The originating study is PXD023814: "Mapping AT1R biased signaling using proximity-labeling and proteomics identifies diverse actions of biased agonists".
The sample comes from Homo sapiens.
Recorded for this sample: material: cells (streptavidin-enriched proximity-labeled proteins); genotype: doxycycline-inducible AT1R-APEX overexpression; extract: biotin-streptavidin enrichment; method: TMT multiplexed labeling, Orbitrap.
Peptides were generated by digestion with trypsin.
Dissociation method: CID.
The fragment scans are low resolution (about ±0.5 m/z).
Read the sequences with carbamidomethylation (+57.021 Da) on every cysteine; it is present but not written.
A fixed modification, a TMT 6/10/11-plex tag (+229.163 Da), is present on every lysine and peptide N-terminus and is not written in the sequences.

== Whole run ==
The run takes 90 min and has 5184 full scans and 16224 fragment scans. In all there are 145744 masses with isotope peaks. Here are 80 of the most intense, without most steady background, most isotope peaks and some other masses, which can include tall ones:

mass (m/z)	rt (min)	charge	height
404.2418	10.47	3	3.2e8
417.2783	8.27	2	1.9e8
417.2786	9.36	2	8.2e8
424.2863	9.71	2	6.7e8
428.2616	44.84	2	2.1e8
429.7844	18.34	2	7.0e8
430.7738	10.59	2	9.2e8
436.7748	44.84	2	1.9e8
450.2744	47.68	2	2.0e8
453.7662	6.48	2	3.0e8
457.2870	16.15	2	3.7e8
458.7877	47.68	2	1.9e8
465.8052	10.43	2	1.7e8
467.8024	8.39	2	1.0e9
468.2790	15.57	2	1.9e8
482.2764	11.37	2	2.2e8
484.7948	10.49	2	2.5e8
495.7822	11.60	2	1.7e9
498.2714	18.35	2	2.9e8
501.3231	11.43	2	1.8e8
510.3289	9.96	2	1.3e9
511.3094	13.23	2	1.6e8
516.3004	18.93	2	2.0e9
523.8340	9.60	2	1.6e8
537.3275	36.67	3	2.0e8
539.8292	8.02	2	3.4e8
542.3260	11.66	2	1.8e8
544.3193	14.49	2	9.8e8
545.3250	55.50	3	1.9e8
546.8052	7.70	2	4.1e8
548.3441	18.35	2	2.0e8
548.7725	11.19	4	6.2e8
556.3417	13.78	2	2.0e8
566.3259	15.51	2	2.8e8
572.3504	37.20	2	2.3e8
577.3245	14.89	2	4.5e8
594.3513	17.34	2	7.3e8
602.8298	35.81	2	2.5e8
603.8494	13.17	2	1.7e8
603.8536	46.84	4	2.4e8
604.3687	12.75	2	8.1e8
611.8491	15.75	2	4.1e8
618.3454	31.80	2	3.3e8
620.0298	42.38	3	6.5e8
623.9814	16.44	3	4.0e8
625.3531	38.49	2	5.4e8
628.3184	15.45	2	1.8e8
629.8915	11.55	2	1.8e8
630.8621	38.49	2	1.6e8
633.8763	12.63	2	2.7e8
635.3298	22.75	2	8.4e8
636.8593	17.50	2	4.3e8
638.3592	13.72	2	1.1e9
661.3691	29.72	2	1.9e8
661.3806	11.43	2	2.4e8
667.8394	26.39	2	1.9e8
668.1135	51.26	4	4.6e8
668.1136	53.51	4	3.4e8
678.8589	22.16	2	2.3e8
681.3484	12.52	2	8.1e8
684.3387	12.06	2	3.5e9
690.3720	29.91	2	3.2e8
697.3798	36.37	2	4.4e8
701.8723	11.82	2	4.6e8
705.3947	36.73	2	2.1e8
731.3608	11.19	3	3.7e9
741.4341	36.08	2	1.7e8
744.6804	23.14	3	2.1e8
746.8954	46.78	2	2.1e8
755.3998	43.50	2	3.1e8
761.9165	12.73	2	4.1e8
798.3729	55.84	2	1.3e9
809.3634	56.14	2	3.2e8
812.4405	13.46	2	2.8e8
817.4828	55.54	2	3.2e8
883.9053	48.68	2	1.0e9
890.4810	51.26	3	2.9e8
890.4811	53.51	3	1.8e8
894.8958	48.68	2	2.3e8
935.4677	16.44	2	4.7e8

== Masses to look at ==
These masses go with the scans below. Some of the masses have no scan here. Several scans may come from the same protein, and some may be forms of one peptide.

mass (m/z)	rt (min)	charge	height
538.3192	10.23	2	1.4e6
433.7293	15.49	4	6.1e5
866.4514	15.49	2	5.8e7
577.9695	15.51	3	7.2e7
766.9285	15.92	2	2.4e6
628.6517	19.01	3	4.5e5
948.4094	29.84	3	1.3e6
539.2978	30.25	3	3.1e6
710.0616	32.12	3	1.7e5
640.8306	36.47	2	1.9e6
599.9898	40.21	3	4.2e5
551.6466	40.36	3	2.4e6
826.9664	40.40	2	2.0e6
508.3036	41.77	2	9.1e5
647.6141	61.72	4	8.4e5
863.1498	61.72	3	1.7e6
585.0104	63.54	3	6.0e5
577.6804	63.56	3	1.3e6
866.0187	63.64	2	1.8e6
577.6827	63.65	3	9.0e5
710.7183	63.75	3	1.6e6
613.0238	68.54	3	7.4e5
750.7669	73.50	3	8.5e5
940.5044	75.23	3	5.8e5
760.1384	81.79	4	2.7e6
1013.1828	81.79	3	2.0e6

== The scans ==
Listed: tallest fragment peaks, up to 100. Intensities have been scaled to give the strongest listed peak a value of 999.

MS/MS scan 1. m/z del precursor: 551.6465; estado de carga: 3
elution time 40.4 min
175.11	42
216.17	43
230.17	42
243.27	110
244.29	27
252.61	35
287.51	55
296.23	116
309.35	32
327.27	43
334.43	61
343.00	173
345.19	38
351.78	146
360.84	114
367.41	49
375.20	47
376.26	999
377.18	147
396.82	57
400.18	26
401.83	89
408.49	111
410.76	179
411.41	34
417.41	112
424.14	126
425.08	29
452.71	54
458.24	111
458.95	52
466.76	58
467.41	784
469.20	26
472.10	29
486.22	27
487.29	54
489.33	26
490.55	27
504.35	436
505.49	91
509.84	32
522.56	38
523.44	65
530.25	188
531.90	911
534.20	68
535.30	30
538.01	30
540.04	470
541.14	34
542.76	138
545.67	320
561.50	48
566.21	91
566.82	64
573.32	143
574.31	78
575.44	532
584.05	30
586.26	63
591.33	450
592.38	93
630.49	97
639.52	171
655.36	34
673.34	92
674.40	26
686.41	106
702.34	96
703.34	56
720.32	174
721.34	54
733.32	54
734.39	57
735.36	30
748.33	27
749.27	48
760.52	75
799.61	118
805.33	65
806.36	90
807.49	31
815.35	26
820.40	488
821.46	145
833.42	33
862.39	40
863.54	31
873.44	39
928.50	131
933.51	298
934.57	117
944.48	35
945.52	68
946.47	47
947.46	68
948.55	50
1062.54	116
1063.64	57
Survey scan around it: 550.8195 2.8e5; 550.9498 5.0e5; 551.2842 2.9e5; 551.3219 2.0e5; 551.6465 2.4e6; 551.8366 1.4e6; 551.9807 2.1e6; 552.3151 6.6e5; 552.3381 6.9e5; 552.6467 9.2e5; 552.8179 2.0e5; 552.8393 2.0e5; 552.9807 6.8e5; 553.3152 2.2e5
Assignment: ELNSFLESQK 0.99
Fragment annotation:
mz,ion
376.26,y1+
531.90,b7++
467.41,b6++
575.44,b8++
820.40,b5+
591.33,y3+
504.35,y2+
545.67,parent-H2O+++
933.51,b6+
410.76,b5++
720.32,y4+
639.52,b9++ or y9-NH3++
377.18,y1+ isotope
821.46,b5+ isotope
573.32,y3-H2O+
934.57,b6+ isotope
1062.54,b7+
296.23,y3++
360.84,y4++
417.41,y5++
458.24,b6-H2O++
630.49,b9-H2O++
702.34,y4-H2O+
592.38,y3+ isotope
673.34,b4+
505.49,y2+ isotope
401.83,b5-H2O++
586.26,b3+
1063.64,b7+ isotope
487.29,y2-NH3+
721.34,y4+ isotope
655.36,b4-H2O+
833.42,y5+
674.40,b4+ isotope

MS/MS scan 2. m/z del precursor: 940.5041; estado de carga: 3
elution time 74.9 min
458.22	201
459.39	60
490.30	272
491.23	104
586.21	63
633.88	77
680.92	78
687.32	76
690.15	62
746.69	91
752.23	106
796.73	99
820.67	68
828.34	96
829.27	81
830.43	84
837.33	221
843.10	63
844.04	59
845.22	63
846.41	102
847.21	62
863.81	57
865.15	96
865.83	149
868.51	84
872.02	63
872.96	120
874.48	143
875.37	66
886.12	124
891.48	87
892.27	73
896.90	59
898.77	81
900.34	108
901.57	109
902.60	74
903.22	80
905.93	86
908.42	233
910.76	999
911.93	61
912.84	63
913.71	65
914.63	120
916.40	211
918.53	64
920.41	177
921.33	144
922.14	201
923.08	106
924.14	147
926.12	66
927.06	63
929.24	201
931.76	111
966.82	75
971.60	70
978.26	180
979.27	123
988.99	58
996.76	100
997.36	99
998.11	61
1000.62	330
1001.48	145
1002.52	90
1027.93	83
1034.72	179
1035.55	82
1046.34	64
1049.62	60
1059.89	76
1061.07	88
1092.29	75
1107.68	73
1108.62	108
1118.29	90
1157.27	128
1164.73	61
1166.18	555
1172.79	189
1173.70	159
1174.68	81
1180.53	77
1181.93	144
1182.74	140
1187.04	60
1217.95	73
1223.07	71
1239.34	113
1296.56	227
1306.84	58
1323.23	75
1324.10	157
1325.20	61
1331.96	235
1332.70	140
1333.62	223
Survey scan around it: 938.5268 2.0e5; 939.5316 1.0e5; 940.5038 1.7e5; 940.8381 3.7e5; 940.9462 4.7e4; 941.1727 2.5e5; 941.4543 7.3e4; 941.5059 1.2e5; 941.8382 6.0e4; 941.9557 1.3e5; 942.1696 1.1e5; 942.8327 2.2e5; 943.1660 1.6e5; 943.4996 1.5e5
Assignment: IDQLEGDHQLIQEALIFDNK plus a sodium ion in place of a proton (+21.982 Da), site not determined 0.90
Fragment annotation:
mz,ion
910.76,y13++
1000.62,b7+
490.30,y2+
458.22,b2+
1034.72,b16++
1001.48,b7+ isotope
1181.93,y18++
886.12,b13++
1239.34,y19++
752.23,y4+
491.23,y2+ isotope
996.76,y15++
828.34,b5+
746.69,b11++
1061.07,y16++
868.51,b6-NH3+
586.21,b3+
1049.62,y7+
459.39,b2+ isotope

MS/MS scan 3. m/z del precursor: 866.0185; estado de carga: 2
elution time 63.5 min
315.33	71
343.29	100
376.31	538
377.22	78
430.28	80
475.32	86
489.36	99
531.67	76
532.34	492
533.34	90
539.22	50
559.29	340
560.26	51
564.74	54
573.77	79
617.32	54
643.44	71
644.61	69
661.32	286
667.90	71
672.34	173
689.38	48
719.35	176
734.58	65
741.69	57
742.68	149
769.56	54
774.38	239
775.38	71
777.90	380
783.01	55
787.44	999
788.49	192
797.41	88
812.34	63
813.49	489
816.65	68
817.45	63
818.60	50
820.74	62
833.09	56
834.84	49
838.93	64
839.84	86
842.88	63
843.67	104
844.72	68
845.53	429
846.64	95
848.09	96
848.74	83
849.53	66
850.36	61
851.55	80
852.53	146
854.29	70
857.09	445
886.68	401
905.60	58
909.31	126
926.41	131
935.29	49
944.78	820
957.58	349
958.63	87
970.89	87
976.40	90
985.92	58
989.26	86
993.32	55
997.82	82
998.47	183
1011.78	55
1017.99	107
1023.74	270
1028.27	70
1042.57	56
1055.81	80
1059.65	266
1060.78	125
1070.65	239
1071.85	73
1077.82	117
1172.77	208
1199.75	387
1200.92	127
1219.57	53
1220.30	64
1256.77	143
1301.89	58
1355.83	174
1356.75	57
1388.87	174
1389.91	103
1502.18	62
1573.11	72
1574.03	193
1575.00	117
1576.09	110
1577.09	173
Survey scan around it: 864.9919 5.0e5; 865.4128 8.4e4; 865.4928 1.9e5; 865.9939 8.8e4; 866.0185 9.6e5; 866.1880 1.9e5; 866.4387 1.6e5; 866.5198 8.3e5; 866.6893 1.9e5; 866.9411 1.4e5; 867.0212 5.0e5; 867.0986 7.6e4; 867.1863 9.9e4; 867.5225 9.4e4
Assignment: LSEIDVALEGVK 0.99
Fragment annotation:
mz,ion
787.44,b5+
944.78,y7+
376.31,y1+
532.34,y3+
857.09,parent-H2O++
845.53,y6+
886.68,b6+
1199.75,b9+
957.58,b7+
559.29,b3+
661.32,y4+
1059.65,y8+
774.38,y5+
1070.65,b8+
1172.77,y9+
788.49,b5+ isotope
1355.83,b11+
1388.87,y11+
672.34,b4+
1256.77,b10+
1200.92,b9+ isotope
1060.78,y8+ isotope
1389.91,y11+ isotope
343.29,b1+
846.64,y6+ isotope
533.34,y3+ isotope
958.63,b7+ isotope
475.32,y2+
430.28,b2+
377.22,y1+ isotope
775.38,y5+ isotope
315.33,a1+
643.44,y4-H2O+
1301.89,y10+
1356.75,b11+ isotope
769.56,b5-H2O+
560.26,b3+ isotope

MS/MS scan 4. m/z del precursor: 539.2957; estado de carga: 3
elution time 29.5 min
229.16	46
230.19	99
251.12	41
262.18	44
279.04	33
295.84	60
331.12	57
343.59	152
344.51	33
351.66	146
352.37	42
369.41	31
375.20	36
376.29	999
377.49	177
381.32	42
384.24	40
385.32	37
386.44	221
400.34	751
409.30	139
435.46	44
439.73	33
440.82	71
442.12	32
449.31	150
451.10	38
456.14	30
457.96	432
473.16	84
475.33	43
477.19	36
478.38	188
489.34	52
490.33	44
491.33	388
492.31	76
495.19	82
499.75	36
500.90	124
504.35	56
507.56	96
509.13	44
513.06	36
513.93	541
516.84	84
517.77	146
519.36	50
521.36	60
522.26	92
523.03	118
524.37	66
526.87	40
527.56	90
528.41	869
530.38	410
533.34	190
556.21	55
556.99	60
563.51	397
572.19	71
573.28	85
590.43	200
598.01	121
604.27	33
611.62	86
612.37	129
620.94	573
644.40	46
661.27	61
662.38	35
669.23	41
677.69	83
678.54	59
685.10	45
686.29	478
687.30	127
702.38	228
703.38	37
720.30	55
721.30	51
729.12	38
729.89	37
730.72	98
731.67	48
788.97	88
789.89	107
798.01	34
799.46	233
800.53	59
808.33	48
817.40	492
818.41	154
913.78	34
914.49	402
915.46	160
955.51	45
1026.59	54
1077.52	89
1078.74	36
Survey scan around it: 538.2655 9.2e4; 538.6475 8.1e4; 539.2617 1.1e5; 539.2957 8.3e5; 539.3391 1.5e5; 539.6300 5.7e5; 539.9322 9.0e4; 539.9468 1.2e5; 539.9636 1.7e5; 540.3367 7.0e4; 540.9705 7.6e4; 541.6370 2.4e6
Assignment: DINNIDYYK 0.99
Fragment annotation:
mz,ion
376.29,y1+
400.34,b5++
620.94,b8++
513.93,y6-H2O++
817.40,y4+
686.29,b4+
457.96,b6++
530.38,b7-H2O++
914.49,b6+
799.46,b5+
702.38,y3+
533.34,parent-H2O+++
377.49,y1+ isotope
915.46,b6+ isotope
818.41,y4+ isotope
343.59,b4++
351.66,y3++
409.30,y4++
687.30,b4+ isotope
523.03,y6++
522.26,y2-NH3+
1077.52,b7+
521.36,y2-H2O+
800.53,b5+ isotope
703.38,y3+ isotope

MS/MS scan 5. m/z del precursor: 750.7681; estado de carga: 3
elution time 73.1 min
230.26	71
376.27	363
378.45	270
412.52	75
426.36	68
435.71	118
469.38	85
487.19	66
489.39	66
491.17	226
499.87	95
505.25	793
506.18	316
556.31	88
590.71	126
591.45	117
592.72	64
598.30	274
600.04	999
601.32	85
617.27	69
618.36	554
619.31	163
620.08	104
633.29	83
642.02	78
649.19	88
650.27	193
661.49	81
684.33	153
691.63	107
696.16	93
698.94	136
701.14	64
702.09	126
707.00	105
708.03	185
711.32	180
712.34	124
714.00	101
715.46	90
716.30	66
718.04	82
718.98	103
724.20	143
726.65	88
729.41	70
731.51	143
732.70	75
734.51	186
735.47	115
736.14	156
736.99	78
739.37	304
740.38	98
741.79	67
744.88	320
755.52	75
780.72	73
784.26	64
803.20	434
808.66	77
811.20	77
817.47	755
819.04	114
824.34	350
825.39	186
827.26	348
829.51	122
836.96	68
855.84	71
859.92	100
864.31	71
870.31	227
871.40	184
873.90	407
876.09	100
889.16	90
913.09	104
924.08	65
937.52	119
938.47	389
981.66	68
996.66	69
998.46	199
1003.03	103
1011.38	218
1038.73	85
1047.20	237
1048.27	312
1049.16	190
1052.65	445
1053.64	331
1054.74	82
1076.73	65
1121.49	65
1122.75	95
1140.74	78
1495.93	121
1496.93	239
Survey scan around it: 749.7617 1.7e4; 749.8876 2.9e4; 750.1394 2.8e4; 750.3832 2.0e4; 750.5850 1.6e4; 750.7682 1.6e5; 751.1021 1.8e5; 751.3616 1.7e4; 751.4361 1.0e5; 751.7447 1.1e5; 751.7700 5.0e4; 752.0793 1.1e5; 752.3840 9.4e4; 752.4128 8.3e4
Assignment: PVGDLLIDSLQDHIEK 0.90
Fragment annotation:
mz,ion
600.04,y8++
505.25,y2+
618.36,y3+
1052.65,b8+
873.90,b14++
938.47,b15++
376.27,y1+
824.34,b6+
827.26,y12++
1053.64,b8+ isotope
744.88,parent-H2O+++
506.18,y2+ isotope
739.37,b12-H2O++
598.30,b4+
870.31,y5+
998.46,y6+
825.39,b6+ isotope
711.32,b5+
619.31,y3+ isotope
937.52,b7+
435.71,y5++
913.09,y14++
714.00,y10++
499.87,y6++
556.31,y7++
601.32,y3-NH3+
642.02,y15+++
755.52,y4+
426.36,b2+
487.19,y2-H2O+

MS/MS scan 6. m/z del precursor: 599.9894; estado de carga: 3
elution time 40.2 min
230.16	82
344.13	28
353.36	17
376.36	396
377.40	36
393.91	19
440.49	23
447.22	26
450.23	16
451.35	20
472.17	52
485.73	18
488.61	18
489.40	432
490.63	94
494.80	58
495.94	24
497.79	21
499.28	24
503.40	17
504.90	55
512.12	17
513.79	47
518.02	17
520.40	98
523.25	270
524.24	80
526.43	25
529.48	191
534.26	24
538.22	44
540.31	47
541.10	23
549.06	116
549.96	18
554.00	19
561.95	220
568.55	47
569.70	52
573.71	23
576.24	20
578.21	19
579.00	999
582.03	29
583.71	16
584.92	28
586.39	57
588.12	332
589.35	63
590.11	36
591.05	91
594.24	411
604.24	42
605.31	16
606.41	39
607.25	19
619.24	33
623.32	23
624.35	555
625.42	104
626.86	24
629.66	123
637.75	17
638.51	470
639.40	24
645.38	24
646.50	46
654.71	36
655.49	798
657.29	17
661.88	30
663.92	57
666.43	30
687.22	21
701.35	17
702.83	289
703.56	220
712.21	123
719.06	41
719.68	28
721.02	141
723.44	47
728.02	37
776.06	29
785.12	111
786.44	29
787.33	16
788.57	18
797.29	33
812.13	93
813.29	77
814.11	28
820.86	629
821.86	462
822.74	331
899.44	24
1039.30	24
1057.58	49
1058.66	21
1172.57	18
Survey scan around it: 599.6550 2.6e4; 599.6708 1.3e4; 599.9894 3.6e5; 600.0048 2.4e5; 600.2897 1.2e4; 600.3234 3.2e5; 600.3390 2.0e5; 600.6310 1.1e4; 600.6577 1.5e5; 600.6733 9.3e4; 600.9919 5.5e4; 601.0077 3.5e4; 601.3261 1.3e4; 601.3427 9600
Assignment: NQWQLSADDLK plus a sodium ion in place of a proton (+21.982 Da), site not determined 0.90
Fragment annotation:
mz,ion
655.49,b9++
489.40,y2+
594.24,parent-H2O+++
376.36,y1+
702.83,b10-H2O++
561.95,y8-H2O++
529.48,b7++
712.21,b10++
520.40,b7-H2O++
663.92,y9++
1057.58,b7+
723.44,y4-H2O+
728.02,y10++
377.40,y1+ isotope
786.44,b4+
344.13,b1+
1058.66,b7+ isotope
787.33,b4+ isotope

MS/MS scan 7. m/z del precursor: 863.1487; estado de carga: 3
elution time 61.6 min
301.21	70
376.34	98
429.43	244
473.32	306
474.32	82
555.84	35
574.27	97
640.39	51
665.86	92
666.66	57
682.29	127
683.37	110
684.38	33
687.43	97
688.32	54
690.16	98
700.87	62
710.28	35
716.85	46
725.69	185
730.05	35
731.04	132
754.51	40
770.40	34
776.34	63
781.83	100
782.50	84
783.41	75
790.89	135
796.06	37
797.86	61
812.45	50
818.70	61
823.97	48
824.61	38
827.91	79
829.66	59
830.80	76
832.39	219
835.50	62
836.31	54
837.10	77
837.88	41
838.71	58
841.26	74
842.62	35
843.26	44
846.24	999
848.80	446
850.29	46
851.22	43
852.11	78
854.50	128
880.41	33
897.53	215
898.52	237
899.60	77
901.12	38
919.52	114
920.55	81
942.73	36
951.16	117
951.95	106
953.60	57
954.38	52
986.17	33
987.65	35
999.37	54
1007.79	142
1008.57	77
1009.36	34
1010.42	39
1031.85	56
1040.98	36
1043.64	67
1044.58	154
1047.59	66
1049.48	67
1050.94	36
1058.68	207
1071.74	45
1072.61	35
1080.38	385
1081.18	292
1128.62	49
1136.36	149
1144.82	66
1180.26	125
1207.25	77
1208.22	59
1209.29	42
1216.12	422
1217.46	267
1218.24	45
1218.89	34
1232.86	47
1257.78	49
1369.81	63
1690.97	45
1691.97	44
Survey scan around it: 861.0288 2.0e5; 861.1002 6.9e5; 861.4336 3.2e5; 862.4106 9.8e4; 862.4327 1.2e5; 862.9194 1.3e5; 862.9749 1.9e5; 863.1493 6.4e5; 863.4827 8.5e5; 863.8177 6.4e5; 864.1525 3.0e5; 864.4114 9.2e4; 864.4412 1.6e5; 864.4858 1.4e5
Assignment: AQPGVSETEEVALQPLLTPK, carrying a sodium ion in place of a proton (+21.982 Da) at an undetermined site 0.90
Fragment annotation:
mz,ion
846.24,b14++
1080.38,y18++
473.32,y2+
429.43,b2+
898.52,b7+
897.53,y6+
725.69,b12++
1007.79,b17++
682.29,b5+
951.16,b16++
781.83,b13++
376.34,y1+
690.16,b11++
574.27,y3+
687.43,y4+
474.32,y2+ isotope
899.60,b7+ isotope
301.21,b1+
953.60,y15++
1031.85,y17++
688.32,y4+ isotope
999.37,b8+
640.39,b10++
1128.62,b9+
1690.97,b14+
1691.97,b14+ isotope

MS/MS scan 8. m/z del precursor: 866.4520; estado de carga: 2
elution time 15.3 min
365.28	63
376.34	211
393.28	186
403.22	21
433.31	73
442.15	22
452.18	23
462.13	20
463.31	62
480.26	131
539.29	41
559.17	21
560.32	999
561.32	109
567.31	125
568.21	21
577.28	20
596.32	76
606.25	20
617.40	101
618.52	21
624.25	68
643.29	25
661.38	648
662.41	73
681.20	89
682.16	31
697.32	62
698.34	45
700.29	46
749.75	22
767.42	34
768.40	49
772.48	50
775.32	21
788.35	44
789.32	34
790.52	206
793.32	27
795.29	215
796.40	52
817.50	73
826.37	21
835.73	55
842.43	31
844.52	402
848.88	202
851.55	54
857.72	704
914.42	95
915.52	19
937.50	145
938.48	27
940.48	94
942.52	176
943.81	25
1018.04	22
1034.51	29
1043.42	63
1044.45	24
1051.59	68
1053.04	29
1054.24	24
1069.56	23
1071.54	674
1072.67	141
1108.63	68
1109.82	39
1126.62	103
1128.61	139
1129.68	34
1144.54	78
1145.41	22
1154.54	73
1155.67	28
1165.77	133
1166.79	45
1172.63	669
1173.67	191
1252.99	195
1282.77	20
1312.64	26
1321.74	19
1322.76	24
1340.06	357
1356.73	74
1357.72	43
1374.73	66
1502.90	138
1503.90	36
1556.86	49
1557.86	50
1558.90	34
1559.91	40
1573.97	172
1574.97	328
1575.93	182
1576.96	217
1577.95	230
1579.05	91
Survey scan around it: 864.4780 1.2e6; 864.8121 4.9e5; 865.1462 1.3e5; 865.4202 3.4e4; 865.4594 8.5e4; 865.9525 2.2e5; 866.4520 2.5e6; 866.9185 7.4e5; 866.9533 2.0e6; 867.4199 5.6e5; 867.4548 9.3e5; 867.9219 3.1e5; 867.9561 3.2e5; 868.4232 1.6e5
Assignment: YSSGGNFETPSK 0.99
Fragment annotation:
mz,ion
560.32,y3+
857.72,parent-H2O++
1071.54,b8+
1172.63,b9+
661.38,y4+
1340.06,y11+
795.29,b6+
376.34,y1+
790.52,y5+
1173.67,b9+ isotope
393.28,b1+
942.52,b7+
937.50,y6+
1072.67,b8+ isotope
1165.77,y9+
480.26,b2+
567.31,b3+
561.32,y3+ isotope
914.42,a7+
681.20,b5+
596.32,a4+
1356.73,b11+
1154.54,b9-H2O+
662.41,y4+ isotope
624.25,b4+
1051.59,y7+
1108.63,y8+
365.28,a1+
463.31,y2+
796.40,b6+ isotope
772.48,y5-H2O+
1166.79,y9+ isotope
1357.72,b11+ isotope
539.29,a3+
1109.82,y8+ isotope
682.16,b5+ isotope
1034.51,y7-NH3+
938.48,y6+ isotope
1322.76,y11-NH3+
452.18,a2+
568.21,b3+ isotope
606.25,b4-H2O+
1321.74,y11-H2O+

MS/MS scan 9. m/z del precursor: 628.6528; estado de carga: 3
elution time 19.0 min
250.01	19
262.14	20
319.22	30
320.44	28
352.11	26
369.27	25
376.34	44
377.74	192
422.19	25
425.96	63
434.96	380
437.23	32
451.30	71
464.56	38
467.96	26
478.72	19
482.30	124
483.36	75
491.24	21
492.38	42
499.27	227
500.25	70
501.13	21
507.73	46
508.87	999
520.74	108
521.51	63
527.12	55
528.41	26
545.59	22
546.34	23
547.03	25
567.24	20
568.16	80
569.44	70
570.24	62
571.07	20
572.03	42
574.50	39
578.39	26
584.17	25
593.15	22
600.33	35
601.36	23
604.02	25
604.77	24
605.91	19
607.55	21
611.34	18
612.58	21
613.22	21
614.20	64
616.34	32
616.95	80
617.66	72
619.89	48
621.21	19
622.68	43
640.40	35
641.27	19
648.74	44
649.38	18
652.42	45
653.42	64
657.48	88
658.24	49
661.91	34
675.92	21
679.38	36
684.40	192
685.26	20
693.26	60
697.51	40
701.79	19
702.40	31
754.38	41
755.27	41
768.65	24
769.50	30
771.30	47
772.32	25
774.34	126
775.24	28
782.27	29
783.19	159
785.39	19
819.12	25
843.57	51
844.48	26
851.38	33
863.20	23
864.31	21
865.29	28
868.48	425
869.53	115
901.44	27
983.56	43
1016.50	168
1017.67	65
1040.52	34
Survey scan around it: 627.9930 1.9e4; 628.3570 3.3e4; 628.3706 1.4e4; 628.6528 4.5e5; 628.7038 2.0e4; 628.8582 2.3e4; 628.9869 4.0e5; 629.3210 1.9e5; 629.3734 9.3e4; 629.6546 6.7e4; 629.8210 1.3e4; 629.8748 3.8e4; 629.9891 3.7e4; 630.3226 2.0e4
Assignment: CHLNFDPNSAPGVAR 0.99
Fragment annotation:
mz,ion
508.87,b6++
868.48,y9+
434.96,y9++
499.27,y5+ or a2+
377.74,b4++ or y8-NH3++
684.40,b10-H2O++
1016.50,b6+
482.30,y5-NH3+
869.53,y9+ isotope
657.48,y7+
1017.67,b6+ isotope
983.56,y10+
901.44,b5+

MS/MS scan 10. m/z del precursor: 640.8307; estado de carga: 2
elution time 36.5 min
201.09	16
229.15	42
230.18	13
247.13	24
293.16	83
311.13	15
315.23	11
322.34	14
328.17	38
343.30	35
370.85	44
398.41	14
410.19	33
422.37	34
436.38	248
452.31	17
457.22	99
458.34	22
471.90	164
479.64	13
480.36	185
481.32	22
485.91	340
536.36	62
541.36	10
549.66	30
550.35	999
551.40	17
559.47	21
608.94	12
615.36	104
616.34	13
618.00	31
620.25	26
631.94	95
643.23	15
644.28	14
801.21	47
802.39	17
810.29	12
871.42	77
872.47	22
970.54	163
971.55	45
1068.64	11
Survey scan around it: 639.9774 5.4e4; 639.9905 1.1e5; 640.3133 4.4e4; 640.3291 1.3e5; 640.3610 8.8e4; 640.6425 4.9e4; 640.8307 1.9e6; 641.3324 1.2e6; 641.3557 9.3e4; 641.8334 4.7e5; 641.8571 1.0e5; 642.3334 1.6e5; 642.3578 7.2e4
Assignment: LHYPMVEY 0.99
Fragment annotation:
mz,ion
550.35,b7++
485.91,b6++
436.38,b5++
480.36,b2+
970.54,b6+
615.36,a3+
631.94,parent-H2O++
293.16,y2-H2O+
871.42,b5+
801.21,y6+
971.55,b6+ isotope
370.85,b4++
343.30,b1+
410.19,y3+
620.25,y5-H2O+
872.47,b5+ isotope
481.32,b2+ isotope
802.39,y6+ isotope
452.31,a2+
311.13,y2+
315.23,a1+

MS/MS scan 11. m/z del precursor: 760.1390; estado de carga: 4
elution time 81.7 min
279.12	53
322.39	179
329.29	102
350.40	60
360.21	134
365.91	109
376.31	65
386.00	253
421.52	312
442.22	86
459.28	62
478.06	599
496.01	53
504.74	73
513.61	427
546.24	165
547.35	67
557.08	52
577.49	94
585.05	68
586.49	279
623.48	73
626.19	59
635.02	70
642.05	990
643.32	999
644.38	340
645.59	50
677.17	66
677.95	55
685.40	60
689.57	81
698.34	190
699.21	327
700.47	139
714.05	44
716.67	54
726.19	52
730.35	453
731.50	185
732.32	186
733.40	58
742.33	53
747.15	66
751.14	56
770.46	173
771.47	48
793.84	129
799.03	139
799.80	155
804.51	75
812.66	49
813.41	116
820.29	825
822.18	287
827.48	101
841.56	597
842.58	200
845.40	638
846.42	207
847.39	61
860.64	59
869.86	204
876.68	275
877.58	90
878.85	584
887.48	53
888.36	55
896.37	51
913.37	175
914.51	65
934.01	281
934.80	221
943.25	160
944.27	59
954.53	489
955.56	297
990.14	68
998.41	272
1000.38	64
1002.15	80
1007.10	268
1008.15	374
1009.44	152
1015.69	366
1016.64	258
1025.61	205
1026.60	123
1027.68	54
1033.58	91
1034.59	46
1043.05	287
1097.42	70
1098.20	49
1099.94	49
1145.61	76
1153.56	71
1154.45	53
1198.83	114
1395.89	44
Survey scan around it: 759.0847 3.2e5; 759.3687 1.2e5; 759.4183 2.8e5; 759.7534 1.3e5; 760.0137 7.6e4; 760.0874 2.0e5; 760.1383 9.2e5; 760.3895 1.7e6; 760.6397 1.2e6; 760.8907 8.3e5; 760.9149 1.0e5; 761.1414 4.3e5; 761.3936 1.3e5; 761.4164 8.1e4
Assignment: VEQIAAIAQELNELDYYDSPSVNAR 0.99
Fragment annotation:
mz,ion
643.32,y6+
642.05,b10++
820.29,b13++
845.40,y8+
841.56,b6+
878.85,y15++
954.53,b7+
730.35,y7+
1008.15,y9+
1015.69,b16++
644.38,y6+ isotope
699.21,b4+
955.56,b7+ isotope
822.18,y14++
934.01,b15++ or y16-H2O++
586.49,b3+ or y10++
876.68,b14++
1007.10,y17++
846.42,y8+ isotope
1025.61,b8+
842.58,b6+ isotope
731.50,y7+ isotope
322.39,y6++
770.46,b5+
546.24,y5+
943.25,y16++
700.47,y12++
360.21,y3+
1026.60,b8+ isotope
365.91,y7++
329.29,b1+
1033.58,y18-H2O++
442.22,y4-NH3+
547.35,y5+ isotope
459.28,y4+
771.47,b5+ isotope
1395.89,b11+

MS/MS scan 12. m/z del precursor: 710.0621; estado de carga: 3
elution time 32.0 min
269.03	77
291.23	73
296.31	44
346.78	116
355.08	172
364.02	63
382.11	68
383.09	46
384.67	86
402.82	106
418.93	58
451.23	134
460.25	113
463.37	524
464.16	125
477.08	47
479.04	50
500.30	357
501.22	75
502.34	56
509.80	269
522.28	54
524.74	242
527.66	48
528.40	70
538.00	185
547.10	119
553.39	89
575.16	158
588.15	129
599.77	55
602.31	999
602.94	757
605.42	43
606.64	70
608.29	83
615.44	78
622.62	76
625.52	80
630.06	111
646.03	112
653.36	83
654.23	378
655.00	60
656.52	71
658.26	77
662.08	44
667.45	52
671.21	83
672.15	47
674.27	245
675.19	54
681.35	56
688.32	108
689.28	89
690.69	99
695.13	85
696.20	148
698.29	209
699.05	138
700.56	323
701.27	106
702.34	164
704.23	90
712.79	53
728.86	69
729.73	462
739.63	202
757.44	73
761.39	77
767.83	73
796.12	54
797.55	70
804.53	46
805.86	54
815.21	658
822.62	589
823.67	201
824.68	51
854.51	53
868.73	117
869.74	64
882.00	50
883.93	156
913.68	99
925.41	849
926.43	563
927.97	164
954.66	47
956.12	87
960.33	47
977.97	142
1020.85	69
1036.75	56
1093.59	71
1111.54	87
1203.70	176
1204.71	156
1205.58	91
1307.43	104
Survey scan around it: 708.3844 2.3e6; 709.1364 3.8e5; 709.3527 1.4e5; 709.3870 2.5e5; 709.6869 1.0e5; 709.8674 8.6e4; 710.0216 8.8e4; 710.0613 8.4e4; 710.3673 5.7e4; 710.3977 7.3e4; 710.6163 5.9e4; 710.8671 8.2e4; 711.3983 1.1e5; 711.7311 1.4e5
Assignment: HLGATLPVGQPVGGDPEVR 0.99
Fragment annotation:
mz,ion
602.31,b10++
925.41,y9+
815.21,b15++
822.62,b6+
926.43,y9+ isotope
463.37,y9++
654.23,y13++
500.30,y4+
700.56,b12++
509.80,b8++
823.67,b6+ isotope
1203.70,b10+
927.97,b17++
1204.71,b10+ isotope
977.97,b18++
460.25,b7++
704.23,parent-H2O+++
608.29,b4+
615.44,y5+
501.22,y4+ isotope
757.44,b14++
728.86,b13++
804.53,b6-H2O+
605.42,y12++

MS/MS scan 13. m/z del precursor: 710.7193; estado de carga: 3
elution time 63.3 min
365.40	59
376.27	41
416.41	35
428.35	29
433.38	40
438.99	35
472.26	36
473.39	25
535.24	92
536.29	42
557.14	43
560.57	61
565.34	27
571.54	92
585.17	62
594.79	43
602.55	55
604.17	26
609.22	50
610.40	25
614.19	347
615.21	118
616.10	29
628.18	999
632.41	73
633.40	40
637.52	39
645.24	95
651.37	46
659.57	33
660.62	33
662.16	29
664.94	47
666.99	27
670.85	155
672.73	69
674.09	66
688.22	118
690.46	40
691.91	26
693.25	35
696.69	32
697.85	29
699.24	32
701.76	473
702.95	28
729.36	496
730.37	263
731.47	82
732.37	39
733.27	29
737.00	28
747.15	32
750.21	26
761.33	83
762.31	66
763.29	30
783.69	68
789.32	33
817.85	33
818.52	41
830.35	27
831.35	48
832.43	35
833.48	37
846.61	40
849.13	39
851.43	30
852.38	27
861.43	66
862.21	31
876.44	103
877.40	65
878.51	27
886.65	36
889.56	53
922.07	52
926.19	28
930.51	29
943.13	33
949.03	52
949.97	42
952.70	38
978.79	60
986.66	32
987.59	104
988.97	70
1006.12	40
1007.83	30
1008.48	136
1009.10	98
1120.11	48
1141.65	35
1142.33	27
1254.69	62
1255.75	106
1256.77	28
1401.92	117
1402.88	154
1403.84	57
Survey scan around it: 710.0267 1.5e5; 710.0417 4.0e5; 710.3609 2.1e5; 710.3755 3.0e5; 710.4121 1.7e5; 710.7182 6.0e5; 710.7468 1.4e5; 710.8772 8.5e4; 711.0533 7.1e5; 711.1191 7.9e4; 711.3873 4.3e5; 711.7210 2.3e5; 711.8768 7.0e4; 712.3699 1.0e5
Assignment: unknown

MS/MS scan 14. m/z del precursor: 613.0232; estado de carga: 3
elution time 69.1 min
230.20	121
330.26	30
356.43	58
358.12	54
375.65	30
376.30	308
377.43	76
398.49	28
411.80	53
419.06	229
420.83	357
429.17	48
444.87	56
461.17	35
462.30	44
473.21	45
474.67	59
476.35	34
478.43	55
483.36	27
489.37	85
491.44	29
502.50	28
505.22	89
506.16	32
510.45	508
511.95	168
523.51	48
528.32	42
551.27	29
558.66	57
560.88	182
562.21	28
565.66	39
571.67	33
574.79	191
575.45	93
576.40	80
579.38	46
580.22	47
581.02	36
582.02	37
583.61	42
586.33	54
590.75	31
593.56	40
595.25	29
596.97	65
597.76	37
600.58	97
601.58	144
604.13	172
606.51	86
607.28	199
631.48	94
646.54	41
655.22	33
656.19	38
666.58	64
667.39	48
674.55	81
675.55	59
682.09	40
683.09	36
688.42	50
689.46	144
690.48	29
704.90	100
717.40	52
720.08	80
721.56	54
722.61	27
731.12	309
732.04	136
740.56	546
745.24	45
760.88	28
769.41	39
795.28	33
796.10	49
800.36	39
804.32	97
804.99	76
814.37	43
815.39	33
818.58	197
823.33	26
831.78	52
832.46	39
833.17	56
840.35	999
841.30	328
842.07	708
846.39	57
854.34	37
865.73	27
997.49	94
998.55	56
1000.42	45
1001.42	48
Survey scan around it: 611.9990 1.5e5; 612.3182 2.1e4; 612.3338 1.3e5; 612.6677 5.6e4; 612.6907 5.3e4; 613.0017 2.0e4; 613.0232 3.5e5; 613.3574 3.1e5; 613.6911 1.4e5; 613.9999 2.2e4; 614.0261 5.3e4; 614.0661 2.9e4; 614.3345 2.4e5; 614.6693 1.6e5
Assignment: QAVQILDELAEK plus a sodium ion in place of a proton (+21.982 Da), site not determined 0.90
Fragment annotation:
mz,ion
840.35,y5+
740.56,y11++
420.83,y5++
841.30,y5+ isotope
731.12,b11++
376.30,y1+
607.28,parent-H2O+++
574.79,b8++
689.46,y4+
704.90,y10++
997.49,b7+
631.48,b9++
505.22,y2+
377.43,y1+ isotope
998.55,b7+ isotope
429.17,b2+
528.32,b3+
769.41,b5+
506.16,y2+ isotope
690.48,y4+ isotope

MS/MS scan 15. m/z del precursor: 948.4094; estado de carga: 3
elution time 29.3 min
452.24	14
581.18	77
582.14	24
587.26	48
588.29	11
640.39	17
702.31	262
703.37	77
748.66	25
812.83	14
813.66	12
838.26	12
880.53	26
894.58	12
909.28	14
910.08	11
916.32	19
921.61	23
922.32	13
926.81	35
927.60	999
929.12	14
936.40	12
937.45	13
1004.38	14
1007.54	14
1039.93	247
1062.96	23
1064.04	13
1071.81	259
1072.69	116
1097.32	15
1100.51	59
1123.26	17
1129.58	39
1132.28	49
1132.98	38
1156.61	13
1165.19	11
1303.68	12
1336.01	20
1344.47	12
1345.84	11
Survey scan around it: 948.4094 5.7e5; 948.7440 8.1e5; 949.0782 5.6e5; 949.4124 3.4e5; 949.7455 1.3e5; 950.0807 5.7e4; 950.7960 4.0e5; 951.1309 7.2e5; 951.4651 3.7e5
Assignment: ELDDYREESEEYM[Oxidation]AAADEYNR 0.99
Fragment annotation:
mz,ion
702.31,b4+
1071.81,y17++
703.37,b4+ isotope
581.18,y4+
587.26,b3+
748.66,b10++
582.14,y4+ isotope
588.29,b3+ isotope

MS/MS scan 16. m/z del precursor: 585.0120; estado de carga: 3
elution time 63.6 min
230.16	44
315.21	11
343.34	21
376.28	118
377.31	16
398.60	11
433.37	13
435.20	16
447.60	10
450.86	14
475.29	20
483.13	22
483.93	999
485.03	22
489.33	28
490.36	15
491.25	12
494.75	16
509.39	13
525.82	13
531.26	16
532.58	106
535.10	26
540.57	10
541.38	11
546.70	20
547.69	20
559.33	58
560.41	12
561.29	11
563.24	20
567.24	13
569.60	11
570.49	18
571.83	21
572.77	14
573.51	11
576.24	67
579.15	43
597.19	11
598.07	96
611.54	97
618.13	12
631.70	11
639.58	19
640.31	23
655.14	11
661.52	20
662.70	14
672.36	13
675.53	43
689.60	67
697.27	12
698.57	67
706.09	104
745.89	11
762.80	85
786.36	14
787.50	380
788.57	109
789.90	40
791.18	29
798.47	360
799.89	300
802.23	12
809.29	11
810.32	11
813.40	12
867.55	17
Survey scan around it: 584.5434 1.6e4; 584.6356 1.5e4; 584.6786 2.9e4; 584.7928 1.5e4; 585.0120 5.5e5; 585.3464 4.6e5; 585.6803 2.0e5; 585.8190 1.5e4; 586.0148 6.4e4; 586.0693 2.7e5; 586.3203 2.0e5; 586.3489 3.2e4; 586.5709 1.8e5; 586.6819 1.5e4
Assignment: none found

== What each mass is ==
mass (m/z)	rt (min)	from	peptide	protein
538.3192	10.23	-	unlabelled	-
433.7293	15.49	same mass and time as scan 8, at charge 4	YSSGGNFETPSK	OCLN
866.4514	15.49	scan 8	YSSGGNFETPSK	OCLN
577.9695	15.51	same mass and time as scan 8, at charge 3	YSSGGNFETPSK	OCLN
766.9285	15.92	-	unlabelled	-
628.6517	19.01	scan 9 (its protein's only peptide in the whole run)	CHLNFDPNSAPGVAR	SOCS6 (rests on one peptide)
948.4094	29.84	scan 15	ELDDYREESEEYM[Oxidation]AAADEYNR	OCLN
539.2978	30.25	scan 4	DINNIDYYK	FGFR2
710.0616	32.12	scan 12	HLGATLPVGQPVGGDPEVR	SHC1
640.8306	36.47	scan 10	LHYPMVEY	UTRN
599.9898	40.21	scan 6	NQWQLSADDLK with a sodium ion in place of a proton (+21.982 Da) (unlocalised)	CNP
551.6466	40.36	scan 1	ELNSFLESQK	TAOK1
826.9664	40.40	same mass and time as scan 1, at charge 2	ELNSFLESQK	TAOK1
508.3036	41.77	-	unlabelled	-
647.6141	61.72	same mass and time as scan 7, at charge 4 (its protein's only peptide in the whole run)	AQPGVSETEEVALQPLLTPK, carrying a sodium ion in place of a proton (+21.982 Da) at an undetermined site	ZDHHC5 (rests on one peptide)
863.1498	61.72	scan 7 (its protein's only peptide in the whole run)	AQPGVSETEEVALQPLLTPK and a sodium ion in place of a proton (+21.982 Da), position not fixed by the fragments	ZDHHC5 (rests on one peptide)
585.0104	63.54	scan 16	unlabelled	-
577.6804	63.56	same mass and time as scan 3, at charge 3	LSEIDVALEGVK	EFHD1
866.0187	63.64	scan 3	LSEIDVALEGVK	EFHD1
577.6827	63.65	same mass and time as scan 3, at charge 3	LSEIDVALEGVK	EFHD1
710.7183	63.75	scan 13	unlabelled	-
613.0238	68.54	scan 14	QAVQILDELAEK + a sodium ion in place of a proton (+21.982 Da) (site open)	SH3GL1
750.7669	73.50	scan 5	PVGDLLIDSLQDHIEK	UTRN (or a close relative)
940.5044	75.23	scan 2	IDQLEGDHQLIQEALIFDNK + a sodium ion in place of a proton (+21.982 Da) (site open)	ACTN1
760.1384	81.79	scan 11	VEQIAAIAQELNELDYYDSPSVNAR	ACTN1
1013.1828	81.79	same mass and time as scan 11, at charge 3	VEQIAAIAQELNELDYYDSPSVNAR	ACTN1

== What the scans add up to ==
- Scans 2 and 11: 2 peptides of Alpha-actinin-1 (ACTN1, P12814). These scans cover residues 451-475 and 685-704 of its 892 residues.
- Scans 5 and 10: 2 peptides of Utrophin (UTRN, P46939). These scans cover residues 2719-2734 and 3109-3116 of its 3433 residues. 1 of the peptides could also come from a close relative.
- Scans 8 and 15: 2 peptides of Occludin (OCLN, Q16625). These scans cover residues 368-379 and 463-483 of its 522 residues.